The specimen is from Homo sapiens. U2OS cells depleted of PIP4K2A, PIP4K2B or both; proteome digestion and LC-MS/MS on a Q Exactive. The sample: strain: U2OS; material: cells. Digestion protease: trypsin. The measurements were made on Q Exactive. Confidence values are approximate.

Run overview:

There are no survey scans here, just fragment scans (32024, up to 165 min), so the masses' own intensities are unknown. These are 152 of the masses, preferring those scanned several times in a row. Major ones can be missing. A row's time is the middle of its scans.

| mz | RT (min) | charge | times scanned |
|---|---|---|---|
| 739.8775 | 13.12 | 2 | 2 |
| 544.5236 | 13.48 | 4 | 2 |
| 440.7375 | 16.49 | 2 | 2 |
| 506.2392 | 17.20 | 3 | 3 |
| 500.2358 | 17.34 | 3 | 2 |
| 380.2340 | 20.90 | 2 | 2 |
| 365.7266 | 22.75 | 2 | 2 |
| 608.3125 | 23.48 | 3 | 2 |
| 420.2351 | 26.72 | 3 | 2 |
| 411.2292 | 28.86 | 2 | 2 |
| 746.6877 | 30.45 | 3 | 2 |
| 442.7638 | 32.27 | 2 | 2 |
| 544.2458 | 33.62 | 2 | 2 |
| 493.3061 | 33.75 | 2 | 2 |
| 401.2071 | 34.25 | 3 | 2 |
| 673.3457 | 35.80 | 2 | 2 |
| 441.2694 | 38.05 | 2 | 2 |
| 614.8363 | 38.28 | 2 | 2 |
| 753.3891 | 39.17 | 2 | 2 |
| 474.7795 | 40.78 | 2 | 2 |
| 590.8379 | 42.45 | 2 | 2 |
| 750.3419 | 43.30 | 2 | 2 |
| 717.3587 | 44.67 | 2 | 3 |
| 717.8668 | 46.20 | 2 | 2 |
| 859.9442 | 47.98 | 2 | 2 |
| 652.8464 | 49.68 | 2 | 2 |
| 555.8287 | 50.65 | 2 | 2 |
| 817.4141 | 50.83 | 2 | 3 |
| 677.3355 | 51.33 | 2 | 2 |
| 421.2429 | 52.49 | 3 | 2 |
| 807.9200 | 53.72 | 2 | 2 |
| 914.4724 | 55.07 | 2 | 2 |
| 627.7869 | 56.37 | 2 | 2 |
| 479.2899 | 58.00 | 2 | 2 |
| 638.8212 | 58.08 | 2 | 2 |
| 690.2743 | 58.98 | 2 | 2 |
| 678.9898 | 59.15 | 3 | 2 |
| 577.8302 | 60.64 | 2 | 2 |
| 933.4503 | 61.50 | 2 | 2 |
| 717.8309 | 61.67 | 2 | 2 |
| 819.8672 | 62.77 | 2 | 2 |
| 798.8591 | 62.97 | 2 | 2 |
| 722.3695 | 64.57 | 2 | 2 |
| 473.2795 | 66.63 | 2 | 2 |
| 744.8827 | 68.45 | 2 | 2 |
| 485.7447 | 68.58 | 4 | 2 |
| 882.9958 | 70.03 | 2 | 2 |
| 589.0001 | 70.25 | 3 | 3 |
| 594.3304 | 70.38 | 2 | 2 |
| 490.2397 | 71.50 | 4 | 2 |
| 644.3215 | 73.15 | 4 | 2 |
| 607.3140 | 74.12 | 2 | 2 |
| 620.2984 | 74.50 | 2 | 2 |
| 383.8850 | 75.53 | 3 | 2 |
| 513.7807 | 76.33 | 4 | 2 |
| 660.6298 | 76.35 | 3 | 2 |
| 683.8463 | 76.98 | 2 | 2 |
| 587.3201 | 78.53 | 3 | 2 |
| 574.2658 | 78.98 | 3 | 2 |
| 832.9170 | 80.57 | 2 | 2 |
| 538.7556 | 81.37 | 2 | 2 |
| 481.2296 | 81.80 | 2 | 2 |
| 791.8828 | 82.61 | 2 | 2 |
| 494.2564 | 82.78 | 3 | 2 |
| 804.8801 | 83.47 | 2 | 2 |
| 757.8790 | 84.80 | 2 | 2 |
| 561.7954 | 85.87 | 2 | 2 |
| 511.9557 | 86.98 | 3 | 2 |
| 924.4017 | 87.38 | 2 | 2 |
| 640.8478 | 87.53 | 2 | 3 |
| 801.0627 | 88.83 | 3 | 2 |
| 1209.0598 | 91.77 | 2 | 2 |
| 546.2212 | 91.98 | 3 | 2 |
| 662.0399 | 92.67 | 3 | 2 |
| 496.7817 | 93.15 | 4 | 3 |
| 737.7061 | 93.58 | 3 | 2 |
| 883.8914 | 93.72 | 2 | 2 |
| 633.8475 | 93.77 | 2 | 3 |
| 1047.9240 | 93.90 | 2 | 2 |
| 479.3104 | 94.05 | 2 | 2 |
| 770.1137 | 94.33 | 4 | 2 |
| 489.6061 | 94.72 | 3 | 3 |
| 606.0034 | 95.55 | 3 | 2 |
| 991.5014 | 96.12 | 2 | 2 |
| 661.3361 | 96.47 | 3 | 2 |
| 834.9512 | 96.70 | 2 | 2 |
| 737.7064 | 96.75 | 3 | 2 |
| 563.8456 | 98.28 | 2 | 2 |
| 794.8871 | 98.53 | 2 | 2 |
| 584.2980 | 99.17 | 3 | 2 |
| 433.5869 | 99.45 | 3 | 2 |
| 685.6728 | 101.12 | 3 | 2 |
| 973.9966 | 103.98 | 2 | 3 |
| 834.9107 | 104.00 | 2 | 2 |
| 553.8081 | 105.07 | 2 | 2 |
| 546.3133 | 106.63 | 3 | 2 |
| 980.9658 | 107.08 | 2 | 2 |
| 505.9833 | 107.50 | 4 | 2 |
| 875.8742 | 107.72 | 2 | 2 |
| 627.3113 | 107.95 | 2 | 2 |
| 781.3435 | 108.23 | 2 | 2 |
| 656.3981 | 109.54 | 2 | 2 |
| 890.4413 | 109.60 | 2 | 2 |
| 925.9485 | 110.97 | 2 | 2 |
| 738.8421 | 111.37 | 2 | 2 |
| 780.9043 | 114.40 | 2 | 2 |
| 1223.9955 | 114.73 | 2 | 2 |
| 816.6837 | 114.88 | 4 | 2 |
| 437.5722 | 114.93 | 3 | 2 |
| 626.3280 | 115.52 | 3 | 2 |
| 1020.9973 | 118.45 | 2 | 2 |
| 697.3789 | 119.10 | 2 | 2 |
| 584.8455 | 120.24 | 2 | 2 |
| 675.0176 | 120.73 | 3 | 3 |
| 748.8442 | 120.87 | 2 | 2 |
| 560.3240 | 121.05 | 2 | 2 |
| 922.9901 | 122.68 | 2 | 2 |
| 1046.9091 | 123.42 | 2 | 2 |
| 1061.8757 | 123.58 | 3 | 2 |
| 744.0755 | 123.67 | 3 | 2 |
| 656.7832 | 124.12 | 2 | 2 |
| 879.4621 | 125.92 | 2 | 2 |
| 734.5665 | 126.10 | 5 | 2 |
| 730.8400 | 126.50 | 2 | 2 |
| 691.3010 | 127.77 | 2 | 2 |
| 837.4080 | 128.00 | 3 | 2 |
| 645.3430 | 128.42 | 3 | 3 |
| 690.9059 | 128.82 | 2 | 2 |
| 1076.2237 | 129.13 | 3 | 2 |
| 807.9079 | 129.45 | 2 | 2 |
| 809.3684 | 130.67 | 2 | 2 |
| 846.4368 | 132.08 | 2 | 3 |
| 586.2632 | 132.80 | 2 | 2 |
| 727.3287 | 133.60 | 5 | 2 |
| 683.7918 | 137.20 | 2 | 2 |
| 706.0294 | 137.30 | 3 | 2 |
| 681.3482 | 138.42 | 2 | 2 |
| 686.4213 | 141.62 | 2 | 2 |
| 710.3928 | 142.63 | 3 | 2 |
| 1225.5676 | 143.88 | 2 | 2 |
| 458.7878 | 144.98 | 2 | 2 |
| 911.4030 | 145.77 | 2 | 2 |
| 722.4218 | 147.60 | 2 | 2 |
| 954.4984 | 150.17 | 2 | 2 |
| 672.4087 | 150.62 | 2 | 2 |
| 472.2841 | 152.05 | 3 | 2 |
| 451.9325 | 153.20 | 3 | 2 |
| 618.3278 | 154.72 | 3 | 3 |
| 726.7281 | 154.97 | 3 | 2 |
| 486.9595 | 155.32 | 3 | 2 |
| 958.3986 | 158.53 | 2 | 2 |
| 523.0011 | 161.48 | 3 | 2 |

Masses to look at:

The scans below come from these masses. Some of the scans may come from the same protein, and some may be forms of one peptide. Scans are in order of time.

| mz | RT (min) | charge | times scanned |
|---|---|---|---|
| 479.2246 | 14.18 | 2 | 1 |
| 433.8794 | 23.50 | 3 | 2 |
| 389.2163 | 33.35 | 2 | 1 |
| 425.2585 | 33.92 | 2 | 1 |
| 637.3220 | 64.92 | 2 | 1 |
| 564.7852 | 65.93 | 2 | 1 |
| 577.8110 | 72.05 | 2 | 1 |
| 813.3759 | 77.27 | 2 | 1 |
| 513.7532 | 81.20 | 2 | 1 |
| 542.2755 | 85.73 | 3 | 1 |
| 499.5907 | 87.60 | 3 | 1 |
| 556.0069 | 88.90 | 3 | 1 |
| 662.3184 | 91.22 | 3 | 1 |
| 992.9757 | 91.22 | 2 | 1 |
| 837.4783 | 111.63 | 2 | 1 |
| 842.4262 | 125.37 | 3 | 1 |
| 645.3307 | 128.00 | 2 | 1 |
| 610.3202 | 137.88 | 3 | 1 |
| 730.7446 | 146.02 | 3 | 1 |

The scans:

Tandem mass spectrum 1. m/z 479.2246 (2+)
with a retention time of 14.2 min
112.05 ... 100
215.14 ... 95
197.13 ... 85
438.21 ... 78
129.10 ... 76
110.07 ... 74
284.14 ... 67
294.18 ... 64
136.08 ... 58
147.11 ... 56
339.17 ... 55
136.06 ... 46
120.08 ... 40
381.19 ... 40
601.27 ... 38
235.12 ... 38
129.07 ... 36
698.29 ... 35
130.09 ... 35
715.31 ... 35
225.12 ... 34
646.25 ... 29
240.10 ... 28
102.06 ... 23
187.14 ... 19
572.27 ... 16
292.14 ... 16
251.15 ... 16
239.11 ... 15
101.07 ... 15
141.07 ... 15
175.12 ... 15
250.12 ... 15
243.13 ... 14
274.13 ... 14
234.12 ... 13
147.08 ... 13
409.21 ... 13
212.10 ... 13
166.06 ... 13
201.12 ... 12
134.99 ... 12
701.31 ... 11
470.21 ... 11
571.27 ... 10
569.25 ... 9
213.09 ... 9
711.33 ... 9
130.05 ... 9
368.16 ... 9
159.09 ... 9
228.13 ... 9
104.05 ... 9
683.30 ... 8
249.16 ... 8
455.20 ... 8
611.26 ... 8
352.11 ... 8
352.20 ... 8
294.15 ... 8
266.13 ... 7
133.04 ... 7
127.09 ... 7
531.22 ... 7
Marked peaks: 101.07: imm(Q), 102.06: a_1, 110.07: imm(H), 129.07: y_1-H2O, 130.05: y_1-NH3, 136.08: imm(Y), 147.08: y_1, 215.14: a_2, 225.12: b_2-H2O, 243.13: b_2, 266.13: y_2-H2O, 284.14: y_2, 292.14: int. GPH, 339.17: b_3-H2O, 381.19: y_3, 438.21: y_4, 455.20: int. YGPH, 601.27: y_5, 698.29: y_6-NH3, 715.31: y_6
Putative IDs: {"ELNYGPHQ": "99%"}

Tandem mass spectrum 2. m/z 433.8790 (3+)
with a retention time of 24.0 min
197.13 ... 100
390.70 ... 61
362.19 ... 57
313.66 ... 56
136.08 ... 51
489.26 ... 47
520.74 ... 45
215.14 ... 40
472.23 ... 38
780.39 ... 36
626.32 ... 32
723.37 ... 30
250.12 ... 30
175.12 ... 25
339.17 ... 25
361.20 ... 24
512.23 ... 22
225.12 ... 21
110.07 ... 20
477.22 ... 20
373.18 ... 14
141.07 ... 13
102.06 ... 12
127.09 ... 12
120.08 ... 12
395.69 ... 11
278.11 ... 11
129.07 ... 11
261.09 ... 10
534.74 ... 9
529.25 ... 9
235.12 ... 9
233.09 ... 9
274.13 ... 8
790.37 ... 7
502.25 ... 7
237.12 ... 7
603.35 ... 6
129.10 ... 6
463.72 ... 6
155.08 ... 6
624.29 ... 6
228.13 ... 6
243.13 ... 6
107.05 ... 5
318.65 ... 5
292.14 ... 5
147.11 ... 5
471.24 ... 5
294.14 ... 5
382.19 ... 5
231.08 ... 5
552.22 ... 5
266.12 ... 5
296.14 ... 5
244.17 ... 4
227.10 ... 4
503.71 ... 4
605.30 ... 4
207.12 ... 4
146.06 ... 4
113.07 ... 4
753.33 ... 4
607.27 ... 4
Compared with scan 1, this peptide measures about 342.18 Da heavier. Shared peaks include that scan's b_2. Shifted by that mass: that scan's y_1 to 489.26 (y_3 here), y_2 to 626.32 (y_4 here), y_3 to 723.37 (y_5 here), y_4 to 780.39 (y_6 here).
Marked peaks: 102.06: a_1, 110.07: imm(H), 127.09: int. GP-CO, 136.08: imm(Y), 155.08: int. GP, 175.12: y_1, 207.12: int. PH-CO, 215.14: a_2, 225.12: b_2-H2O, 228.13: int. LN, 235.12: int. PH, 243.13: b_2, 250.12: int. NY-CO, 266.12: int. HQ, 278.11: int. NY, 292.14: int. GPH, 313.66: y_4^2+, 339.17: b_3-H2O, 361.20: y_2, 362.19: y_5^2+, 382.19: y_6-NH3^2+, 390.70: y_6^2+, 463.72: y_7-NH3^2+, 471.24: y_3-H2O, 472.23: y_7^2+, 489.26: y_3, 520.74: y_8-NH3^2+, 529.25: y_8^2+, 626.32: y_4, 723.37: y_5, 780.39: y_6
Putative IDs: {"ELNYGPHQWR": "99%"}

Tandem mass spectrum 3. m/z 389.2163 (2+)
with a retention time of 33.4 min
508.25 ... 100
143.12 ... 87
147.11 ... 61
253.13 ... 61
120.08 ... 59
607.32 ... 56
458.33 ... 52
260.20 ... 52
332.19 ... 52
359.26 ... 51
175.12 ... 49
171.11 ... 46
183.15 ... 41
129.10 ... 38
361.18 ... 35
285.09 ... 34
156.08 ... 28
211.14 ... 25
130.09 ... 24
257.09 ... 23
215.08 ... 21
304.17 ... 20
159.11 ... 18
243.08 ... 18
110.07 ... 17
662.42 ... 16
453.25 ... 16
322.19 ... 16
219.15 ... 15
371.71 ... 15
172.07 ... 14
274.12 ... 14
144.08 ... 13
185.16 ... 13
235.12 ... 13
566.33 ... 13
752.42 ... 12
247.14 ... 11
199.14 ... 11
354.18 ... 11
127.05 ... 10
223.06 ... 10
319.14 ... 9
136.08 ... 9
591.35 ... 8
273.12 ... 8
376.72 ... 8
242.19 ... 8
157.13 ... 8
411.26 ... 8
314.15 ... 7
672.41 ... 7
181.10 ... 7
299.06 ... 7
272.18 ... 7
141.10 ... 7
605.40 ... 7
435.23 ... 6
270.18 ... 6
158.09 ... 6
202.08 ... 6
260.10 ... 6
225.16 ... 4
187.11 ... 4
Marked peaks: 120.08: imm(F), 143.12: a_2, 158.09: y_1-NH3, 171.11: b_2, 175.12: y_1, 242.19: a_3, 270.18: b_3, 273.12: y_2-NH3, 304.17: y_5^2+, 361.18: y_3, 508.25: y_4, 607.32: y_5
Putative IDs: {"GLVFADR": "80%"}

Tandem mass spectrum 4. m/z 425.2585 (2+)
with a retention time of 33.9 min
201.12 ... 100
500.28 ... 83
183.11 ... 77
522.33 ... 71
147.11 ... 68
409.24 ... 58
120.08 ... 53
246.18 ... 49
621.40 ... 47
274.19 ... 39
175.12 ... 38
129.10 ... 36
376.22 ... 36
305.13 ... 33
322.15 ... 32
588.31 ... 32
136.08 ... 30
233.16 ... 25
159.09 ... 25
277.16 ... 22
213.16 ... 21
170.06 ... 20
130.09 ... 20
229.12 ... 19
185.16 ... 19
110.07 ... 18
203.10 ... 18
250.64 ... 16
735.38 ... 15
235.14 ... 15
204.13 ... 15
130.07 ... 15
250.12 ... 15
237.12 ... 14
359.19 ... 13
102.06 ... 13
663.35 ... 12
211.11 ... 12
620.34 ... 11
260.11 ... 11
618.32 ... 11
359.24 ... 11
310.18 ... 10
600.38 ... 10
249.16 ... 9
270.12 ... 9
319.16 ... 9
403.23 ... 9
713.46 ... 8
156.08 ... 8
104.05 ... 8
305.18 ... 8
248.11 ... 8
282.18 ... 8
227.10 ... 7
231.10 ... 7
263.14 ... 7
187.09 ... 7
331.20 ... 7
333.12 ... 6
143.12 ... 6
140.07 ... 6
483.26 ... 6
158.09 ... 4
Marked peaks: 102.06: a_1, 129.10: y_1-H2O, 130.09: y_1-NH3, 136.08: imm(Y), 147.11: y_1, 201.12: a_2, 211.11: b_2-H2O, 229.12: b_2, 246.18: y_2, 310.18: b_3-H2O, 376.22: int. VLY, 409.24: y_3, 522.33: y_4, 621.40: y_5
Putative IDs: {"EVVLYVK": "99%"}

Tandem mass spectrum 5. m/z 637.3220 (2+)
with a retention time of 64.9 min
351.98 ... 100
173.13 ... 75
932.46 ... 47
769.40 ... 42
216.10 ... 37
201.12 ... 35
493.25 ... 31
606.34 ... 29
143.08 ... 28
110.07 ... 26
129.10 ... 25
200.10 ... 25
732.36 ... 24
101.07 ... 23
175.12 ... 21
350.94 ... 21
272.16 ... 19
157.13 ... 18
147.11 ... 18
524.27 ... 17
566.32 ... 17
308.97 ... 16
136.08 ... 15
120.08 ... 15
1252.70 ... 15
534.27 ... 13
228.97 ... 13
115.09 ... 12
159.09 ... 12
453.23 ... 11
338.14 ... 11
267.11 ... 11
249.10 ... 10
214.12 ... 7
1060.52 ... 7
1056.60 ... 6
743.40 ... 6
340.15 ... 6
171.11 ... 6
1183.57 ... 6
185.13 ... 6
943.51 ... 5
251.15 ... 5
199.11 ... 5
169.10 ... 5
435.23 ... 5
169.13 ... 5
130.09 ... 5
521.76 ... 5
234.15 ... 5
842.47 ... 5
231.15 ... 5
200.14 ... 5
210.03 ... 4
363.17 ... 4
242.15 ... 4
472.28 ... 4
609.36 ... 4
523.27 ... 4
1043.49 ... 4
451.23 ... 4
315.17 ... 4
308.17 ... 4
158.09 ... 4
Marked peaks: 101.07: imm(Q), 115.09: a_2, 120.08: imm(F), 136.08: imm(Y), 143.08: b_2, 158.09: y_1-NH3, 175.12: y_1, 214.12: b_3, 363.17: int. AQY, 493.25: y_4, 606.34: y_5, 769.40: y_6, 932.46: y_7, 1043.49: y_8-NH3, 1060.52: y_8
Putative IDs: {"AAAQYYLGNFR": "99%"}

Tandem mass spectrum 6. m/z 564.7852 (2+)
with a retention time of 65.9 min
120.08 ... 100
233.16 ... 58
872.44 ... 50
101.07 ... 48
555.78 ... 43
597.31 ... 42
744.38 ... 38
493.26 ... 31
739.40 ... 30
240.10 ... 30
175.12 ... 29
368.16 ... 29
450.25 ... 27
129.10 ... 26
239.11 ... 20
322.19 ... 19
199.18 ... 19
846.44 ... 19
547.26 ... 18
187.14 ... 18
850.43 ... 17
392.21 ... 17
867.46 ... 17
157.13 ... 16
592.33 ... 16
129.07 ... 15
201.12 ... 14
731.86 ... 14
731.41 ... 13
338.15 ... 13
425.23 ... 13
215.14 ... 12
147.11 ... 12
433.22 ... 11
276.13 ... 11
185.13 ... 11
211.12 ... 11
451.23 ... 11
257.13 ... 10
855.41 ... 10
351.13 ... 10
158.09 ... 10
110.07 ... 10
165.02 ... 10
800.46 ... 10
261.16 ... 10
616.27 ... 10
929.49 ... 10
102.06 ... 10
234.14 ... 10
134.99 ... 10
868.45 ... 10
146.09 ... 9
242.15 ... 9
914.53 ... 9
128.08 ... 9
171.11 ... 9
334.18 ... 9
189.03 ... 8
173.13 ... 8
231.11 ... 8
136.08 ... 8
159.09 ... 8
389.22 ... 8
Marked peaks: 101.07: a_1, 120.08: imm(F), 158.09: y_1-NH3, 175.12: y_1, 239.11: b_2-H2O, 240.10: b_2-NH3, 257.13: b_2, 276.13: int. QF, 322.19: y_2, 368.16: b_3-NH3, 433.22: y_3-NH3, 450.25: y_3, 555.78: parent-H2O^2+, 597.31: y_4, 744.38: y_5, 855.41: y_6-NH3, 872.44: y_6
Putative IDs: {"QQQFFQFR": "99%"}

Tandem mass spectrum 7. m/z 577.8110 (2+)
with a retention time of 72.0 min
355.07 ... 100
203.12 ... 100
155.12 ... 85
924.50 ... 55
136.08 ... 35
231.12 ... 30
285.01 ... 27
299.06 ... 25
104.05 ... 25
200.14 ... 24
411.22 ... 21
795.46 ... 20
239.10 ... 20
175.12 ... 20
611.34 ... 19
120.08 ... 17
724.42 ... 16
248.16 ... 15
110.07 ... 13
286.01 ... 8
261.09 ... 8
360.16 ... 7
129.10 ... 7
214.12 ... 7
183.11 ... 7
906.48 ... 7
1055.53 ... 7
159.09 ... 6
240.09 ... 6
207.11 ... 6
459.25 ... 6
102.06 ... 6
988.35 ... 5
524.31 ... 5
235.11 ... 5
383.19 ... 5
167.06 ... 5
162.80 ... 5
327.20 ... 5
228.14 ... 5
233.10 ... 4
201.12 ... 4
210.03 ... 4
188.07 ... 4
Marked peaks: 102.06: imm(E), 104.05: imm(M), 129.10: y_1-H2O, 136.08: imm(Y), 183.11: int. LS-H2O, 201.12: int. LS, 203.12: a_2, 231.12: b_2, 233.10: int. ME-CO, 248.16: y_2, 261.09: int. ME, 360.16: b_3, 411.22: y_3, 524.31: y_4, 611.34: y_5, 724.42: y_6, 795.46: y_7, 906.48: y_8-H2O, 924.50: y_8, 1055.53: y_9
Putative IDs: {"VMEALSLYTK": "99%"}

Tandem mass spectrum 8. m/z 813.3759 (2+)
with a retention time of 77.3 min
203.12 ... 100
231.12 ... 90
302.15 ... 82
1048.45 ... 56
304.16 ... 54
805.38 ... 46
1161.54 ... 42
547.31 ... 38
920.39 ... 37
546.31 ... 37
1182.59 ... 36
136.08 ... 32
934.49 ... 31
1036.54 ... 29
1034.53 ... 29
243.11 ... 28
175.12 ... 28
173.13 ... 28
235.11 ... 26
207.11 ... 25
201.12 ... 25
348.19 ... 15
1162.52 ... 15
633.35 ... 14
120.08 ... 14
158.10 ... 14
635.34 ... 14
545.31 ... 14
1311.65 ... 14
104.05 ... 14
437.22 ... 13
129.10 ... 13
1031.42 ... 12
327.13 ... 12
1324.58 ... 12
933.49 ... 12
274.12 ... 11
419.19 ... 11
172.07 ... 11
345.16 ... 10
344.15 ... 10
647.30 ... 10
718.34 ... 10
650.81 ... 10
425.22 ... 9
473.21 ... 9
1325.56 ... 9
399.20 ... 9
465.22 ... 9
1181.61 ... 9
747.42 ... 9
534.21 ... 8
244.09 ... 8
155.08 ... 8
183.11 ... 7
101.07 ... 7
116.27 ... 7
Marked peaks: 101.07: imm(Q), 104.05: imm(M), 136.08: imm(Y), 175.12: y_1, 203.12: a_2, 207.11: int. AY-CO, 231.12: b_2, 235.11: int. AY, 244.09: int. QD, 302.15: b_3, 304.16: y_2, 348.19: int. AYL, 419.19: y_3, 437.22: a_4, 465.22: b_4, 534.21: y_4, 647.30: y_5, 718.34: y_6, 805.38: y_7, 920.39: y_8, 1031.42: y_9-NH3, 1048.45: y_9, 1161.54: y_10, 1324.58: y_11
Putative IDs: {"MVAYLQDSALDDER": "99%"}

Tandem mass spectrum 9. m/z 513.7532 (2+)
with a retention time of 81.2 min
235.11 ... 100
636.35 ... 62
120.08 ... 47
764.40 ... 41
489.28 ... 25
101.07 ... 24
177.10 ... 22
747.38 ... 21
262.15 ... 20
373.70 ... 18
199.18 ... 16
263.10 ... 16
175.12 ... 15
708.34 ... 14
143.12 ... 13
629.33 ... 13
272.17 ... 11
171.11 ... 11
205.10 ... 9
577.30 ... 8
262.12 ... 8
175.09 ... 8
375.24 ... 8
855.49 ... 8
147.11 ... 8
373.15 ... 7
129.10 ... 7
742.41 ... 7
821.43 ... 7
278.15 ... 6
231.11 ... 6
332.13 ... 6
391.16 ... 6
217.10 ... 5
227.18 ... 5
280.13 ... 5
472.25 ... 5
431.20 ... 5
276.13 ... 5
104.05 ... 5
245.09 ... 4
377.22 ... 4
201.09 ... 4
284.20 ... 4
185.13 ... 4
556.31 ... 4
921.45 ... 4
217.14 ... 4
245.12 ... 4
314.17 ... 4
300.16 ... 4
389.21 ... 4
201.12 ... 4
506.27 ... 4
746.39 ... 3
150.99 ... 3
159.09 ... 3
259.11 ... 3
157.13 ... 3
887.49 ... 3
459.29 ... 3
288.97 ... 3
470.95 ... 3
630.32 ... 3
Marked peaks: 101.07: imm(Q), 120.08: imm(F), 175.12: y_1, 201.12: int. IS, 235.11: a_2, 245.09: b_2-H2O, 245.12: y_2-NH3, 262.12: int. FN, 262.15: y_2, 263.10: b_2, 276.13: int. FQ, 373.15: b_3-H2O, 373.70: y_6-H2O^2+, 375.24: y_3, 391.16: b_3, 472.25: y_4-NH3, 489.28: y_4, 636.35: y_5, 746.39: y_6-H2O, 747.38: y_6-NH3, 764.40: y_6
Putative IDs: {"DFQFNISR": "99%"}

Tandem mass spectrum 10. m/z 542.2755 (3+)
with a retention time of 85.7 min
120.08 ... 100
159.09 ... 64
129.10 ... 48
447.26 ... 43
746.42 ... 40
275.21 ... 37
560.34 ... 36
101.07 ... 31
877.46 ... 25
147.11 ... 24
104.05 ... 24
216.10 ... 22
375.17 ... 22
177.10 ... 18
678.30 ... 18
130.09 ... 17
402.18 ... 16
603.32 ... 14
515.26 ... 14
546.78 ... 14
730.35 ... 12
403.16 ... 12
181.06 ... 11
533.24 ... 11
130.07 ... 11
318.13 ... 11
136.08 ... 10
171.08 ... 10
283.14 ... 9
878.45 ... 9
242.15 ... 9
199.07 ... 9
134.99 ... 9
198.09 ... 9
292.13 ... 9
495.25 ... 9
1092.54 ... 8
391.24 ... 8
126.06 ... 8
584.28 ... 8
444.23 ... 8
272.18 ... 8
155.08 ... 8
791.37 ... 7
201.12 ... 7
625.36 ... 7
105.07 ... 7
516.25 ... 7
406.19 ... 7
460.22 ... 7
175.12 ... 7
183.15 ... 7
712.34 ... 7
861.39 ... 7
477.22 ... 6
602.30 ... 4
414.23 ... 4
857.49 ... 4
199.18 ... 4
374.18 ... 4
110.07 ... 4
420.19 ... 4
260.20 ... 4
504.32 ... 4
Marked peaks: 101.07: a_1, 104.05: imm(M), 120.08: imm(F), 129.10: y_1-H2O, 130.09: y_1-NH3, 147.11: y_1, 159.09: imm(W), 198.09: b_2-H2O, 199.07: b_2-NH3, 201.12: int. LS, 216.10: b_2, 275.21: y_2, 292.13: int. SGF, 318.13: int. MW, 402.18: b_4-H2O, 403.16: b_4-NH3, 414.23: int. IGDK, 420.19: b_4, 447.26: y_4, 515.26: b_5-H2O, 516.25: b_5-NH3, 546.78: y_9^2+, 560.34: y_5, 602.30: b_6-H2O, 603.32: y_10^2+, 730.35: b_7-H2O, 746.42: y_6, 861.39: b_8-H2O, 877.46: y_7
Putative IDs: {"QSGFLSQMWIGDKK": "99%"}

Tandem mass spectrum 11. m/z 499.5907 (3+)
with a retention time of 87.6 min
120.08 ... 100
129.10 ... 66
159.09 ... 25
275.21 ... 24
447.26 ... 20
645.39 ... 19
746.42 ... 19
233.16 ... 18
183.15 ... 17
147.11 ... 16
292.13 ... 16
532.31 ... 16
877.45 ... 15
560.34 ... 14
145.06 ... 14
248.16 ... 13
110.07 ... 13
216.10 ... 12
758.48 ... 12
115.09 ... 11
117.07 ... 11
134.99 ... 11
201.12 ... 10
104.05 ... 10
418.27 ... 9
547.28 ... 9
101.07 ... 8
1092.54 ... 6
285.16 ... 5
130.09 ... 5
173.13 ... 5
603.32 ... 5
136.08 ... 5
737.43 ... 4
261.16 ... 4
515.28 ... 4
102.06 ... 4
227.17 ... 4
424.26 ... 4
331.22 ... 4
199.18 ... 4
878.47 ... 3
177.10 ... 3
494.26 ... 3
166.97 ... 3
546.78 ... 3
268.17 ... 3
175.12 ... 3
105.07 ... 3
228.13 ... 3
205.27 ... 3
Compared with scan 10, the neutral mass is about 128.05 Da lighter. The peaks in common include that scan's y_1, y_2, y_4, y_5, y_6, y_7, y_9^2+ and y_10^2+. Moved by the same mass: scan 10's b_4 to 292.13 (b_3 here).
Marked peaks: 101.07: imm(Q), 104.05: imm(M), 117.07: a_2, 120.08: imm(F), 129.10: y_1-H2O, 130.09: y_1-NH3, 145.06: b_2, 147.11: y_1, 159.09: imm(W), 173.13: int. LS-CO, 201.12: int. LS, 216.10: int. SQ, 233.16: int. FL-CO, 261.16: int. FL, 275.21: y_2, 292.13: b_3, 447.26: y_4, 494.26: y_8-H2O^2+, 546.78: y_9^2+, 560.34: y_5, 603.32: y_10^2+, 746.42: y_6, 877.45: y_7, 1092.54: y_9
Putative IDs: {"SGFLSQMWIGDKK": "99%"}

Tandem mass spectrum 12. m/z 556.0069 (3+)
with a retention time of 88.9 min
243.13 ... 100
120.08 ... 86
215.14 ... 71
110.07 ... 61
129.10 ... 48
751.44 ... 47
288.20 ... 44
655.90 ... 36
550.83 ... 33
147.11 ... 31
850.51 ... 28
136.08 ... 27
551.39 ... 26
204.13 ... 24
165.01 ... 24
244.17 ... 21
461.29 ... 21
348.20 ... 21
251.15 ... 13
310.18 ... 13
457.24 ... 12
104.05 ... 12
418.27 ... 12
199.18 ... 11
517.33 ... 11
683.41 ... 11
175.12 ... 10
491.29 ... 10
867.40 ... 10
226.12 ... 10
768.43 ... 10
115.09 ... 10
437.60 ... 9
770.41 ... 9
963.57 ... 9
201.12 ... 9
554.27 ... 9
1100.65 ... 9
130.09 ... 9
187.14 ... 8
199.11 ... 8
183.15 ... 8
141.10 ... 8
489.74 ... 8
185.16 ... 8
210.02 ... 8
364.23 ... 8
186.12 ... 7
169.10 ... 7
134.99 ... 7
Marked peaks: 110.07: imm(H), 129.10: y_1-H2O, 130.09: y_1-NH3, 147.11: y_1, 186.12: y_2-H2O, 201.12: y_4-NH3^2+, 204.13: y_2, 215.14: a_2, 243.13: b_2, 251.15: int. IH, 348.20: int. PIH, 364.23: int. IHI, 418.27: y_4, 437.60: y_12^3+, 461.29: int. IPIH, 517.33: y_5, 550.83: y_10^2+, 655.90: y_12^2+, 751.44: y_7, 850.51: y_8, 1100.65: y_10
Putative IDs: {"IEIPIHIVPHVTIGK": "99%"}

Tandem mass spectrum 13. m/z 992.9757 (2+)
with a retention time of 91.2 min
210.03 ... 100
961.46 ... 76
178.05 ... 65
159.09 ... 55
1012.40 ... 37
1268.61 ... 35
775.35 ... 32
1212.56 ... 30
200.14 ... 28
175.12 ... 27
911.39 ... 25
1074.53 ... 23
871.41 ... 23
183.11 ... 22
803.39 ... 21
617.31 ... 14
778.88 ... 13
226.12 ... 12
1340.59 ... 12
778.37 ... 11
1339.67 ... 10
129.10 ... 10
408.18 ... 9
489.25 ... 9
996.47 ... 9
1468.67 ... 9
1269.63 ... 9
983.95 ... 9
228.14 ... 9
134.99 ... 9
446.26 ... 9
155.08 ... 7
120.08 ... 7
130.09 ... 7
Marked peaks: 155.08: b_2-H2O, 159.09: imm(W), 175.12: y_1, 226.12: b_3-H2O, 489.25: y_3, 617.31: y_4, 778.37: y_13^2+, 778.88: y_13^2+ iso1, 803.39: y_5, 871.41: y_14^2+, 911.39: b_9, 961.46: y_7, 983.95: parent-H2O^2+, 1074.53: y_8, 1268.61: y_10, 1339.67: y_11, 1468.67: y_12
Putative IDs: {"ATAWSEAGHISAWQQWR": "99%"}

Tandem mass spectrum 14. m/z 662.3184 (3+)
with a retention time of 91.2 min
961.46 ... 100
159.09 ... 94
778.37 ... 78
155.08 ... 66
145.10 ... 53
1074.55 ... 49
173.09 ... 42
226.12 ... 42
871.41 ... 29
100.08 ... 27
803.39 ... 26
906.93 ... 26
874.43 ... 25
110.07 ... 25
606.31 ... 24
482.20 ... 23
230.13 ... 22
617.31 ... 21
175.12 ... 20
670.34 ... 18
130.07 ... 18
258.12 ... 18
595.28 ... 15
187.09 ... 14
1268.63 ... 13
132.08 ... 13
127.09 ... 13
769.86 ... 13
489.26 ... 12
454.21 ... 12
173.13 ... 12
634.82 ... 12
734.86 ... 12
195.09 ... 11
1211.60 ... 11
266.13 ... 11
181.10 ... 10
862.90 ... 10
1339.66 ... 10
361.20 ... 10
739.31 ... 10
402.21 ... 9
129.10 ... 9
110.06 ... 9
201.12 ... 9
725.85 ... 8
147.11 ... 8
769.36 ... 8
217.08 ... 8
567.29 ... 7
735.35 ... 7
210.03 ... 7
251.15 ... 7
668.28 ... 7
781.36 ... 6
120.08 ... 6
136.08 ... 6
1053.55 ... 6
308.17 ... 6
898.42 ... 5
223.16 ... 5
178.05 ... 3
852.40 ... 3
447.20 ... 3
Same neutral mass as scan 13, at another charge and at about the same time. Shared peaks include scan 13's y_4, y_5, y_7, y_8, y_10, y_11, y_13^2+ and y_14^2+.
Marked peaks: 110.07: imm(H), 145.10: a_2, 155.08: b_2-H2O, 159.09: imm(W), 173.09: b_2, 173.13: int. IS-CO, 175.12: y_1, 195.09: int. GH, 201.12: int. IS, 217.08: int. SE, 223.16: int. HI-CO, 226.12: b_3-H2O, 230.13: int. AW-CO, 251.15: int. HI, 258.12: int. AW, 266.13: int. AGH, 308.17: int. GHI, 361.20: y_2, 447.20: b_9-H2O^2+, 489.26: y_3, 606.31: y_9^2+, 617.31: y_4, 634.82: y_10^2+, 670.34: y_11^2+, 725.85: y_12-H2O^2+, 734.86: y_12^2+, 769.36: y_13-H2O^2+, 769.86: y_13-NH3^2+, 778.37: y_13^2+, 803.39: y_5, 862.90: y_14-NH3^2+, 871.41: y_14^2+, 874.43: y_6, 898.42: y_15-NH3^2+, 906.93: y_15^2+, 961.46: y_7, 1074.55: y_8, 1211.60: y_9, 1268.63: y_10, 1339.66: y_11
Putative IDs: {"ATAWSEAGHISAWQQWR": "99%"}

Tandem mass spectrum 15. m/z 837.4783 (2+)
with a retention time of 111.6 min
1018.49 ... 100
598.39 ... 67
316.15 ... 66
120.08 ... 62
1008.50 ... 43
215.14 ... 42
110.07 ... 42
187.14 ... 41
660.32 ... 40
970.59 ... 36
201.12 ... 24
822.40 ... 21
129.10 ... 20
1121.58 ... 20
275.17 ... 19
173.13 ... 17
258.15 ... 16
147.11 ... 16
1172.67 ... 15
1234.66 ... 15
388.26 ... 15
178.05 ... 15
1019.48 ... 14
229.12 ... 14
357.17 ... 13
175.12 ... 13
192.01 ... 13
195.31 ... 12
Marked peaks: 129.10: y_1-H2O, 147.11: y_1, 187.14: a_2, 215.14: b_2, 258.15: y_2-NH3, 275.17: y_2, 388.26: y_3, 598.39: y_5, 970.59: y_9, 1172.67: y_11
Putative IDs: {"TITSVAMTSALPIIQK": "90%"}

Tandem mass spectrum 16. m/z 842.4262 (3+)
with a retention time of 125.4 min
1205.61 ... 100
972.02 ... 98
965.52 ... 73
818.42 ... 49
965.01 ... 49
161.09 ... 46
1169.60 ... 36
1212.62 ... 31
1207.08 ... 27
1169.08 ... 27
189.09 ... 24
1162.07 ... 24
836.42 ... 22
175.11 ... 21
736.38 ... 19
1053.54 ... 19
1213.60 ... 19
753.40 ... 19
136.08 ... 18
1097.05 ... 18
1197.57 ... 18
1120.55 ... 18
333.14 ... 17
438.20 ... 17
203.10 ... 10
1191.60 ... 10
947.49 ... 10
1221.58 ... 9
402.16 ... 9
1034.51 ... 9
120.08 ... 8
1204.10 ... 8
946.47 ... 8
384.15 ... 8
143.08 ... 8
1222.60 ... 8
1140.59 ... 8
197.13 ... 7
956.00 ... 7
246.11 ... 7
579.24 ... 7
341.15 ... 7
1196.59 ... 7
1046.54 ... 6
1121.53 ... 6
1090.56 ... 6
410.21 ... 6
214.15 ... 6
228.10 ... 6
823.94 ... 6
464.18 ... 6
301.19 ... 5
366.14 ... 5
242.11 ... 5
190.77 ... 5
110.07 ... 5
Marked peaks: no assignments
Putative IDs: no reliable match

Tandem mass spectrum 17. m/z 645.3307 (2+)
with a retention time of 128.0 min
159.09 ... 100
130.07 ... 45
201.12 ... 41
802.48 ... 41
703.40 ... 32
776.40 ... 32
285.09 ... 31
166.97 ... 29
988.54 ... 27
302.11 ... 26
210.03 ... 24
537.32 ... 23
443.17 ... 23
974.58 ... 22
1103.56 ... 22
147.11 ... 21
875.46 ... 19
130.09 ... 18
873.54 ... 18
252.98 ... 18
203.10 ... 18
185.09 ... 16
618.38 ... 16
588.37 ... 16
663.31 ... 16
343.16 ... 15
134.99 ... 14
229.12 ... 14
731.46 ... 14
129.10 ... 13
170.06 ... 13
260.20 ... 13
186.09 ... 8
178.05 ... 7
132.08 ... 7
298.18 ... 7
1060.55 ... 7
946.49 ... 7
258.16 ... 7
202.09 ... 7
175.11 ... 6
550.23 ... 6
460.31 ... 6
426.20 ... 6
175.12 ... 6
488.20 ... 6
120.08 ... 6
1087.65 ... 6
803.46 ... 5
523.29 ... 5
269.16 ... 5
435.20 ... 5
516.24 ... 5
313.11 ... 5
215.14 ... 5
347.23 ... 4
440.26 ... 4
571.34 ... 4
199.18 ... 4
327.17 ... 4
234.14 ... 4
Marked peaks: 129.10: y_1-H2O, 130.09: y_1-NH3, 147.11: y_1, 159.09: imm(W), 260.20: y_2, 302.11: b_2, 343.16: int. VDQ, 460.31: y_4, 488.20: b_3, 571.34: y_5-NH3, 588.37: y_5, 703.40: y_6, 802.48: y_7, 988.54: y_8, 1103.56: y_9
Putative IDs: {"WDWVDQSLIK": "99%"}

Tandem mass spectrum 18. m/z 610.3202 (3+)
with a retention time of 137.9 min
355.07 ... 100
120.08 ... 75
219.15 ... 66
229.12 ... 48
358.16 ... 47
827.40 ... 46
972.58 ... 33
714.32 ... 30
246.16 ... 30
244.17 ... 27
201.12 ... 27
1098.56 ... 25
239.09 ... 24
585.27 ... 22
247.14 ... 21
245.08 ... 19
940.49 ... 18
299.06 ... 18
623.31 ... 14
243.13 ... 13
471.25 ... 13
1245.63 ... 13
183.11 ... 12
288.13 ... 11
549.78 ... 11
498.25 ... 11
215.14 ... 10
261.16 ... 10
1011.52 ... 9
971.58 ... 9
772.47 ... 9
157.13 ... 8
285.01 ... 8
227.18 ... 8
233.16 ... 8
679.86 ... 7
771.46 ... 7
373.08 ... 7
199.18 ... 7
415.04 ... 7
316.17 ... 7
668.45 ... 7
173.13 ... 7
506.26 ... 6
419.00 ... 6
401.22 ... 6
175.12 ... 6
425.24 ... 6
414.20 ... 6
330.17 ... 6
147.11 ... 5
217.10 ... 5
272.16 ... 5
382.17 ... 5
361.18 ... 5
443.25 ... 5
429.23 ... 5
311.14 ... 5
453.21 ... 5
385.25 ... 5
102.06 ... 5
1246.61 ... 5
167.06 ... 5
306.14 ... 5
Marked peaks: 102.06: imm(E), 175.12: y_1, 201.12: a_2, 229.12: b_2, 261.16: y_4-NH3^2+, 443.25: a_4, 471.25: b_4, 623.31: y_10^2+, 679.86: y_11^2+, 1245.63: y_10
Putative IDs: {"DLLELETSM(ox)KDLHIR": "90%"}

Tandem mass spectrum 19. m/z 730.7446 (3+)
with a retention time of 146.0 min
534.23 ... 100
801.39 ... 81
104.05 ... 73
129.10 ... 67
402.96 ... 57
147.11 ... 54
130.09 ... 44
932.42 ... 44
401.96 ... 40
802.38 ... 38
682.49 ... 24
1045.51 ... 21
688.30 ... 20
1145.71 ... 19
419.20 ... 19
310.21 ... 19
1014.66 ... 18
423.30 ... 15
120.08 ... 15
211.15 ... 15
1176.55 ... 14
Marked peaks: 104.05: imm(M), 120.08: imm(F), 129.10: y_1-H2O, 130.09: y_1-NH3, 147.11: y_1, 211.15: int. PL, 310.21: int. PLV, 419.20: b_3, 534.23: b_4, 682.49: y_6, 688.30: b_6, 801.39: b_7, 932.42: b_8, 1014.66: y_9, 1045.51: b_9, 1145.71: y_10, 1176.55: b_10
Putative IDs: {"RFDDPGLMLMGFKPLVLLK": "99%"}

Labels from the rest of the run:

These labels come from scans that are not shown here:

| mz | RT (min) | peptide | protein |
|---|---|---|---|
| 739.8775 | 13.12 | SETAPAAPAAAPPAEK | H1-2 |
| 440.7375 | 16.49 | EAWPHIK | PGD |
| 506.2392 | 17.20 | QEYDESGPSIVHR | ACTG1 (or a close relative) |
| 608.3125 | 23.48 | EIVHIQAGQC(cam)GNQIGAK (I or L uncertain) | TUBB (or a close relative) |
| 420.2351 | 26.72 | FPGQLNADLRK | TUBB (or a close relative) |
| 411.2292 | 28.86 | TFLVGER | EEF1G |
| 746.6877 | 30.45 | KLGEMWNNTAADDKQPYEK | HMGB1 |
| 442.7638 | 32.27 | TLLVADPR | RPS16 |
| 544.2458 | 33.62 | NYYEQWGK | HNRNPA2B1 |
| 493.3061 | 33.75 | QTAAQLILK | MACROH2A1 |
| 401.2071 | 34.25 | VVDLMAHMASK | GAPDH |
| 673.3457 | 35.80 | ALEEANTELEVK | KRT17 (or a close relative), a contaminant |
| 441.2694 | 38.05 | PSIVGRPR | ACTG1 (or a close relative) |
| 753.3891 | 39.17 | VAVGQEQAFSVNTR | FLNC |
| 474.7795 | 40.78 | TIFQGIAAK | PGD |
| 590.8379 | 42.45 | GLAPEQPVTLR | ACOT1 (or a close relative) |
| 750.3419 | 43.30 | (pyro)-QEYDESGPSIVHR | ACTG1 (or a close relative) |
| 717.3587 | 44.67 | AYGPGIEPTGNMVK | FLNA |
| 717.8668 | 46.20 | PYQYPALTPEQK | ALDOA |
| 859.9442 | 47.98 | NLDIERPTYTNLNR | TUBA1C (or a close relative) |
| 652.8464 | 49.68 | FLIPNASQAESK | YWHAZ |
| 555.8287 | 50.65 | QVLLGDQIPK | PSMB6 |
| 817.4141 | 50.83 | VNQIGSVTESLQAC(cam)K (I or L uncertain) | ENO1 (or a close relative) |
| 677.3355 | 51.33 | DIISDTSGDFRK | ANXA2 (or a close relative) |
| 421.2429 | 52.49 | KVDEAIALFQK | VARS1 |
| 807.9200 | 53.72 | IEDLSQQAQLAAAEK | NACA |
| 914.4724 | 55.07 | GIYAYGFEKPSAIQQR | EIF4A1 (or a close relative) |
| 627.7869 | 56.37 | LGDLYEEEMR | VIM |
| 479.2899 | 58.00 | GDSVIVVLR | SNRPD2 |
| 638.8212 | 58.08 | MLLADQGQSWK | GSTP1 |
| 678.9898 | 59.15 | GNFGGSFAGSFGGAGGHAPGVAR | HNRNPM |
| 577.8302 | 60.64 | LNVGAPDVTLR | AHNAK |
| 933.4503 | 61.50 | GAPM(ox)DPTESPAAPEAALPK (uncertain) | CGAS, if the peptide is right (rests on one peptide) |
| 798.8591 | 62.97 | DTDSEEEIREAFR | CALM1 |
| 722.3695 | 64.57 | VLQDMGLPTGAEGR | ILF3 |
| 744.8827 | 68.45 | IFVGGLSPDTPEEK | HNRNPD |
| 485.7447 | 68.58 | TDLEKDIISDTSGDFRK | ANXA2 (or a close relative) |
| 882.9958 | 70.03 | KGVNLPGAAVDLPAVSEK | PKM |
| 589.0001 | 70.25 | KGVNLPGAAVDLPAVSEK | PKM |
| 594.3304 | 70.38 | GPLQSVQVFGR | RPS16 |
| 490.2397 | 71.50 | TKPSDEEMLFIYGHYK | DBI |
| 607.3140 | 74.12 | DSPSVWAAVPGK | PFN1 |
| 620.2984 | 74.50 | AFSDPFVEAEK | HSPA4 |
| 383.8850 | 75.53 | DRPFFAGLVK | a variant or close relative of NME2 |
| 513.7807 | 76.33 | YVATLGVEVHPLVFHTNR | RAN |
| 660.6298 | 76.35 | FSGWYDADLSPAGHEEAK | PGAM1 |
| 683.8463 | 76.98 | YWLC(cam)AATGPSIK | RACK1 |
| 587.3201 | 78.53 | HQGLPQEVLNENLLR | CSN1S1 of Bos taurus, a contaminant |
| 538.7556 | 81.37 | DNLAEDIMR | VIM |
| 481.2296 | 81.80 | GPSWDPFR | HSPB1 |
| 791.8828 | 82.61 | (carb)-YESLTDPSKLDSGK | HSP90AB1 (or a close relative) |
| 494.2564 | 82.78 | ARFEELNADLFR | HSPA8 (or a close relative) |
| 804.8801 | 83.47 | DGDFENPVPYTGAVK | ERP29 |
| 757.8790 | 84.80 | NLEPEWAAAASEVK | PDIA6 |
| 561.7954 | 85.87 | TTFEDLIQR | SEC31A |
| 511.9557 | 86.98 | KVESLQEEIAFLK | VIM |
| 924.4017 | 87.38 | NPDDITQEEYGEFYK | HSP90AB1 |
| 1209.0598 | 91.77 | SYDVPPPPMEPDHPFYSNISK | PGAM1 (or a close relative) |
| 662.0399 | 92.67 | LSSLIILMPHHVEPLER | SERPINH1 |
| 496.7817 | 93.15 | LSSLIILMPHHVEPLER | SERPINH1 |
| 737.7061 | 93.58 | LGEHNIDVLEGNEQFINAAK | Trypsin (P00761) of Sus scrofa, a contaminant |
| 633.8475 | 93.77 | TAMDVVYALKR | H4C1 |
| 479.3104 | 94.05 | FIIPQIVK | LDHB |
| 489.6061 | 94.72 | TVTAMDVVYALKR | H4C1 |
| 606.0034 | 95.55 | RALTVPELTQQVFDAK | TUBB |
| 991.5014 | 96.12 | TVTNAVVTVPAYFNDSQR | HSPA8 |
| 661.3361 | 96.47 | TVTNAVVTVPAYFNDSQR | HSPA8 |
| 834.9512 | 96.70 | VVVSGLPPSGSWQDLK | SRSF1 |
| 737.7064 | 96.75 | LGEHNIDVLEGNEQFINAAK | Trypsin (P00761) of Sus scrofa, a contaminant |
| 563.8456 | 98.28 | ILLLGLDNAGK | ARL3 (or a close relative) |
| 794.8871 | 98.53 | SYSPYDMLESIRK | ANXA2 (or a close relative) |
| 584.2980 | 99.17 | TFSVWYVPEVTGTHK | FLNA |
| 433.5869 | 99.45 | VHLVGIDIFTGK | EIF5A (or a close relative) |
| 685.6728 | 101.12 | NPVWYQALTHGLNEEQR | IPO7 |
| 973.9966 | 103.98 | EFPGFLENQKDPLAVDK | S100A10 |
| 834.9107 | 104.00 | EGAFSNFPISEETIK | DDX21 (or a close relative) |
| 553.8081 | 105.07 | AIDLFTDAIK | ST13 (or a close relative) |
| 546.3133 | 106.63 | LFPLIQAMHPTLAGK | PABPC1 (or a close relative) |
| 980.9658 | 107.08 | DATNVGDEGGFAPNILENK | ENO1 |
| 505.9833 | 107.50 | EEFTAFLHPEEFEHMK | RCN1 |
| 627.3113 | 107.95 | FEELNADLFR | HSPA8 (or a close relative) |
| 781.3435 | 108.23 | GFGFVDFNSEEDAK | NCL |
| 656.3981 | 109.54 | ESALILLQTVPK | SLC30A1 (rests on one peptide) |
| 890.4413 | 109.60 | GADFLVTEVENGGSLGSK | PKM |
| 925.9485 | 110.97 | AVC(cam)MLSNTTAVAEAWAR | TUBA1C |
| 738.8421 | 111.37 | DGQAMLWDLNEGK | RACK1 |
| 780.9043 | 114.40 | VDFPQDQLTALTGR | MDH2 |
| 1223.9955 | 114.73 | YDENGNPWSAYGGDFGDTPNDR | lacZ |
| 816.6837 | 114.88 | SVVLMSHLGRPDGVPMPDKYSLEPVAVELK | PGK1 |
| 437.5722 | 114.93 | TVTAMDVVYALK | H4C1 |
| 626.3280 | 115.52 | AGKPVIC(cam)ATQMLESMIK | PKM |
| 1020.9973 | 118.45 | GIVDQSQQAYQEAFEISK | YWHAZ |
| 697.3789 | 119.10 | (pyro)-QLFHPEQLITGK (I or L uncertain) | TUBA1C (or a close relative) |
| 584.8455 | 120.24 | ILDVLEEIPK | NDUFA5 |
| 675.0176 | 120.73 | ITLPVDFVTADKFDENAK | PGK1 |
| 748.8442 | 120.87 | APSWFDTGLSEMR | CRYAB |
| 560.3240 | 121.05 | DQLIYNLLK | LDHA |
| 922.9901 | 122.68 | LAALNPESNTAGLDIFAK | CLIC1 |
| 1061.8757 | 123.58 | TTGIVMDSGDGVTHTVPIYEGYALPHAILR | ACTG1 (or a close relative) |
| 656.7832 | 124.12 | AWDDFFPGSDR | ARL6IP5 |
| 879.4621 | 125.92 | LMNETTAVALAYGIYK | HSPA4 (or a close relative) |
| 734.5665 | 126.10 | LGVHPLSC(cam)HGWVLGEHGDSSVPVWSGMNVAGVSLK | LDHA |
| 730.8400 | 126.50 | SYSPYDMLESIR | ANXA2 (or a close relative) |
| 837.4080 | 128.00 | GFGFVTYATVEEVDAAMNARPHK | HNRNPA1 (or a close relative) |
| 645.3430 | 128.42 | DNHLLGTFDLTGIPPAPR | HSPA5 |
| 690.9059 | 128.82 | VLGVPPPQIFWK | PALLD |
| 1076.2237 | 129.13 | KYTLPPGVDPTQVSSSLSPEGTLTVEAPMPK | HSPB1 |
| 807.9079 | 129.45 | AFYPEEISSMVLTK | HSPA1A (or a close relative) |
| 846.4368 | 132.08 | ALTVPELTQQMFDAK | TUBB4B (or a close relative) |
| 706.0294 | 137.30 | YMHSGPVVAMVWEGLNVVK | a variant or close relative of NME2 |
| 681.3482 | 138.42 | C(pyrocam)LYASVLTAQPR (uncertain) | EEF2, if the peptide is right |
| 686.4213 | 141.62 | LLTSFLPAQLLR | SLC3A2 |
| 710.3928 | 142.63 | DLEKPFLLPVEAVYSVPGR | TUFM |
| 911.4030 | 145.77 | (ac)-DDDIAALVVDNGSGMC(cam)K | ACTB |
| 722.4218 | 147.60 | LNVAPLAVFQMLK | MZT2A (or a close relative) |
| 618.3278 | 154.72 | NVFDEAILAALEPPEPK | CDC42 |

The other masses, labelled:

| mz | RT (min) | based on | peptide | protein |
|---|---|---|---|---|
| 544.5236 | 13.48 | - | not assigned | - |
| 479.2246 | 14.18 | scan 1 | ELNYGPHQ | lacZ |
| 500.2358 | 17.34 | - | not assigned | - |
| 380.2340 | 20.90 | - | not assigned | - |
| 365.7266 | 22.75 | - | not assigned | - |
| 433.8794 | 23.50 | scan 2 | ELNYGPHQWR | lacZ |
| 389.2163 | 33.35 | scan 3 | GLVFADR (uncertain) | lacZ, if the peptide is right |
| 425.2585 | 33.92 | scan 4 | EVVLYVK | BZW2 |
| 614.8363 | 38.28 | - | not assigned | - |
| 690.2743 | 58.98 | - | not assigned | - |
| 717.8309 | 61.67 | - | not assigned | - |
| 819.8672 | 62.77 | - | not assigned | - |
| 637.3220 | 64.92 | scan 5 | AAAQYYLGNFR | TTC4 |
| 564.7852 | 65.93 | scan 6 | QQQFFQFR | lacZ |
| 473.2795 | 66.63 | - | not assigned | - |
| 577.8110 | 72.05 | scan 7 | VMEALSLYTK | STAM |
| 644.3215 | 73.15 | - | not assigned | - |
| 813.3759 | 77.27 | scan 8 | MVAYLQDSALDDER | GIGYF2 |
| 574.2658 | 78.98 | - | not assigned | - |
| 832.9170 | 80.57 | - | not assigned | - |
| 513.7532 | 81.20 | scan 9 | DFQFNISR | lacZ |
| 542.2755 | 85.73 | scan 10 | QSGFLSQMWIGDKK | lacZ |
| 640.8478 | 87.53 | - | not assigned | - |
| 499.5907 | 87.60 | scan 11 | SGFLSQMWIGDKK | lacZ |
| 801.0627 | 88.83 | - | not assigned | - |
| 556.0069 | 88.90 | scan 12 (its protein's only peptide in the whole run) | IEIPIHIVPHVTIGK | BRCC3 (rests on one peptide) |
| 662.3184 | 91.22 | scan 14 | ATAWSEAGHISAWQQWR | lacZ |
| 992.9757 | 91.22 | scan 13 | ATAWSEAGHISAWQQWR | lacZ |
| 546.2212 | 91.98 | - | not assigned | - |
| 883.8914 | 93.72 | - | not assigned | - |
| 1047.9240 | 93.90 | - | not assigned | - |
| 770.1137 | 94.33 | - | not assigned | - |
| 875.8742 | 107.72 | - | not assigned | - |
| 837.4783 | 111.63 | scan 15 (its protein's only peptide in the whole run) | TITSVAMTSALPIIQK | PLIN2 (rests on one peptide) |
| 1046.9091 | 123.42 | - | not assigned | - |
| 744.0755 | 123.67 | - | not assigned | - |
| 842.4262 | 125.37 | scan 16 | not assigned | - |
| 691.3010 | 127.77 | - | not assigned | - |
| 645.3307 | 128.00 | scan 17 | WDWVDQSLIK | lacZ |
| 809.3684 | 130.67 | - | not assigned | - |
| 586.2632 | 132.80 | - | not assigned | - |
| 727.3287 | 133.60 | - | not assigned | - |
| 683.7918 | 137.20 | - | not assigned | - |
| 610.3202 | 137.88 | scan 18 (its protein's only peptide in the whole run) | DLLELETSM(ox)KDLHIR | KIF27 (rests on one peptide) |
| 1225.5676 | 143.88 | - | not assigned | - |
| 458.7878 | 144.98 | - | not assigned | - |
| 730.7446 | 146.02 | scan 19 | RFDDPGLMLMGFKPLVLLK | XRCC6 |
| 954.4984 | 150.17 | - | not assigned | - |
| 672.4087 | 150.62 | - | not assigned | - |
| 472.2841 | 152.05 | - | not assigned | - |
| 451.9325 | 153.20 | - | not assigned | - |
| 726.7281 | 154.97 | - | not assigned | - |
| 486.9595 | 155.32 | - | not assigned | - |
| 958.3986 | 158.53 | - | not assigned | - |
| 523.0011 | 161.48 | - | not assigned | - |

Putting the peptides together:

- Scans 1, 2, 6, 9, 10, 11, 13, 14 and 17: 8 peptides of Beta-galactosidase (lacZ, P00722, Escherichia coli). These scans cover residues 569-578, 624-631, 706-722, 762-775, 944-953 and 955-962 of its 1024 residues. Scan 3 may belong here too.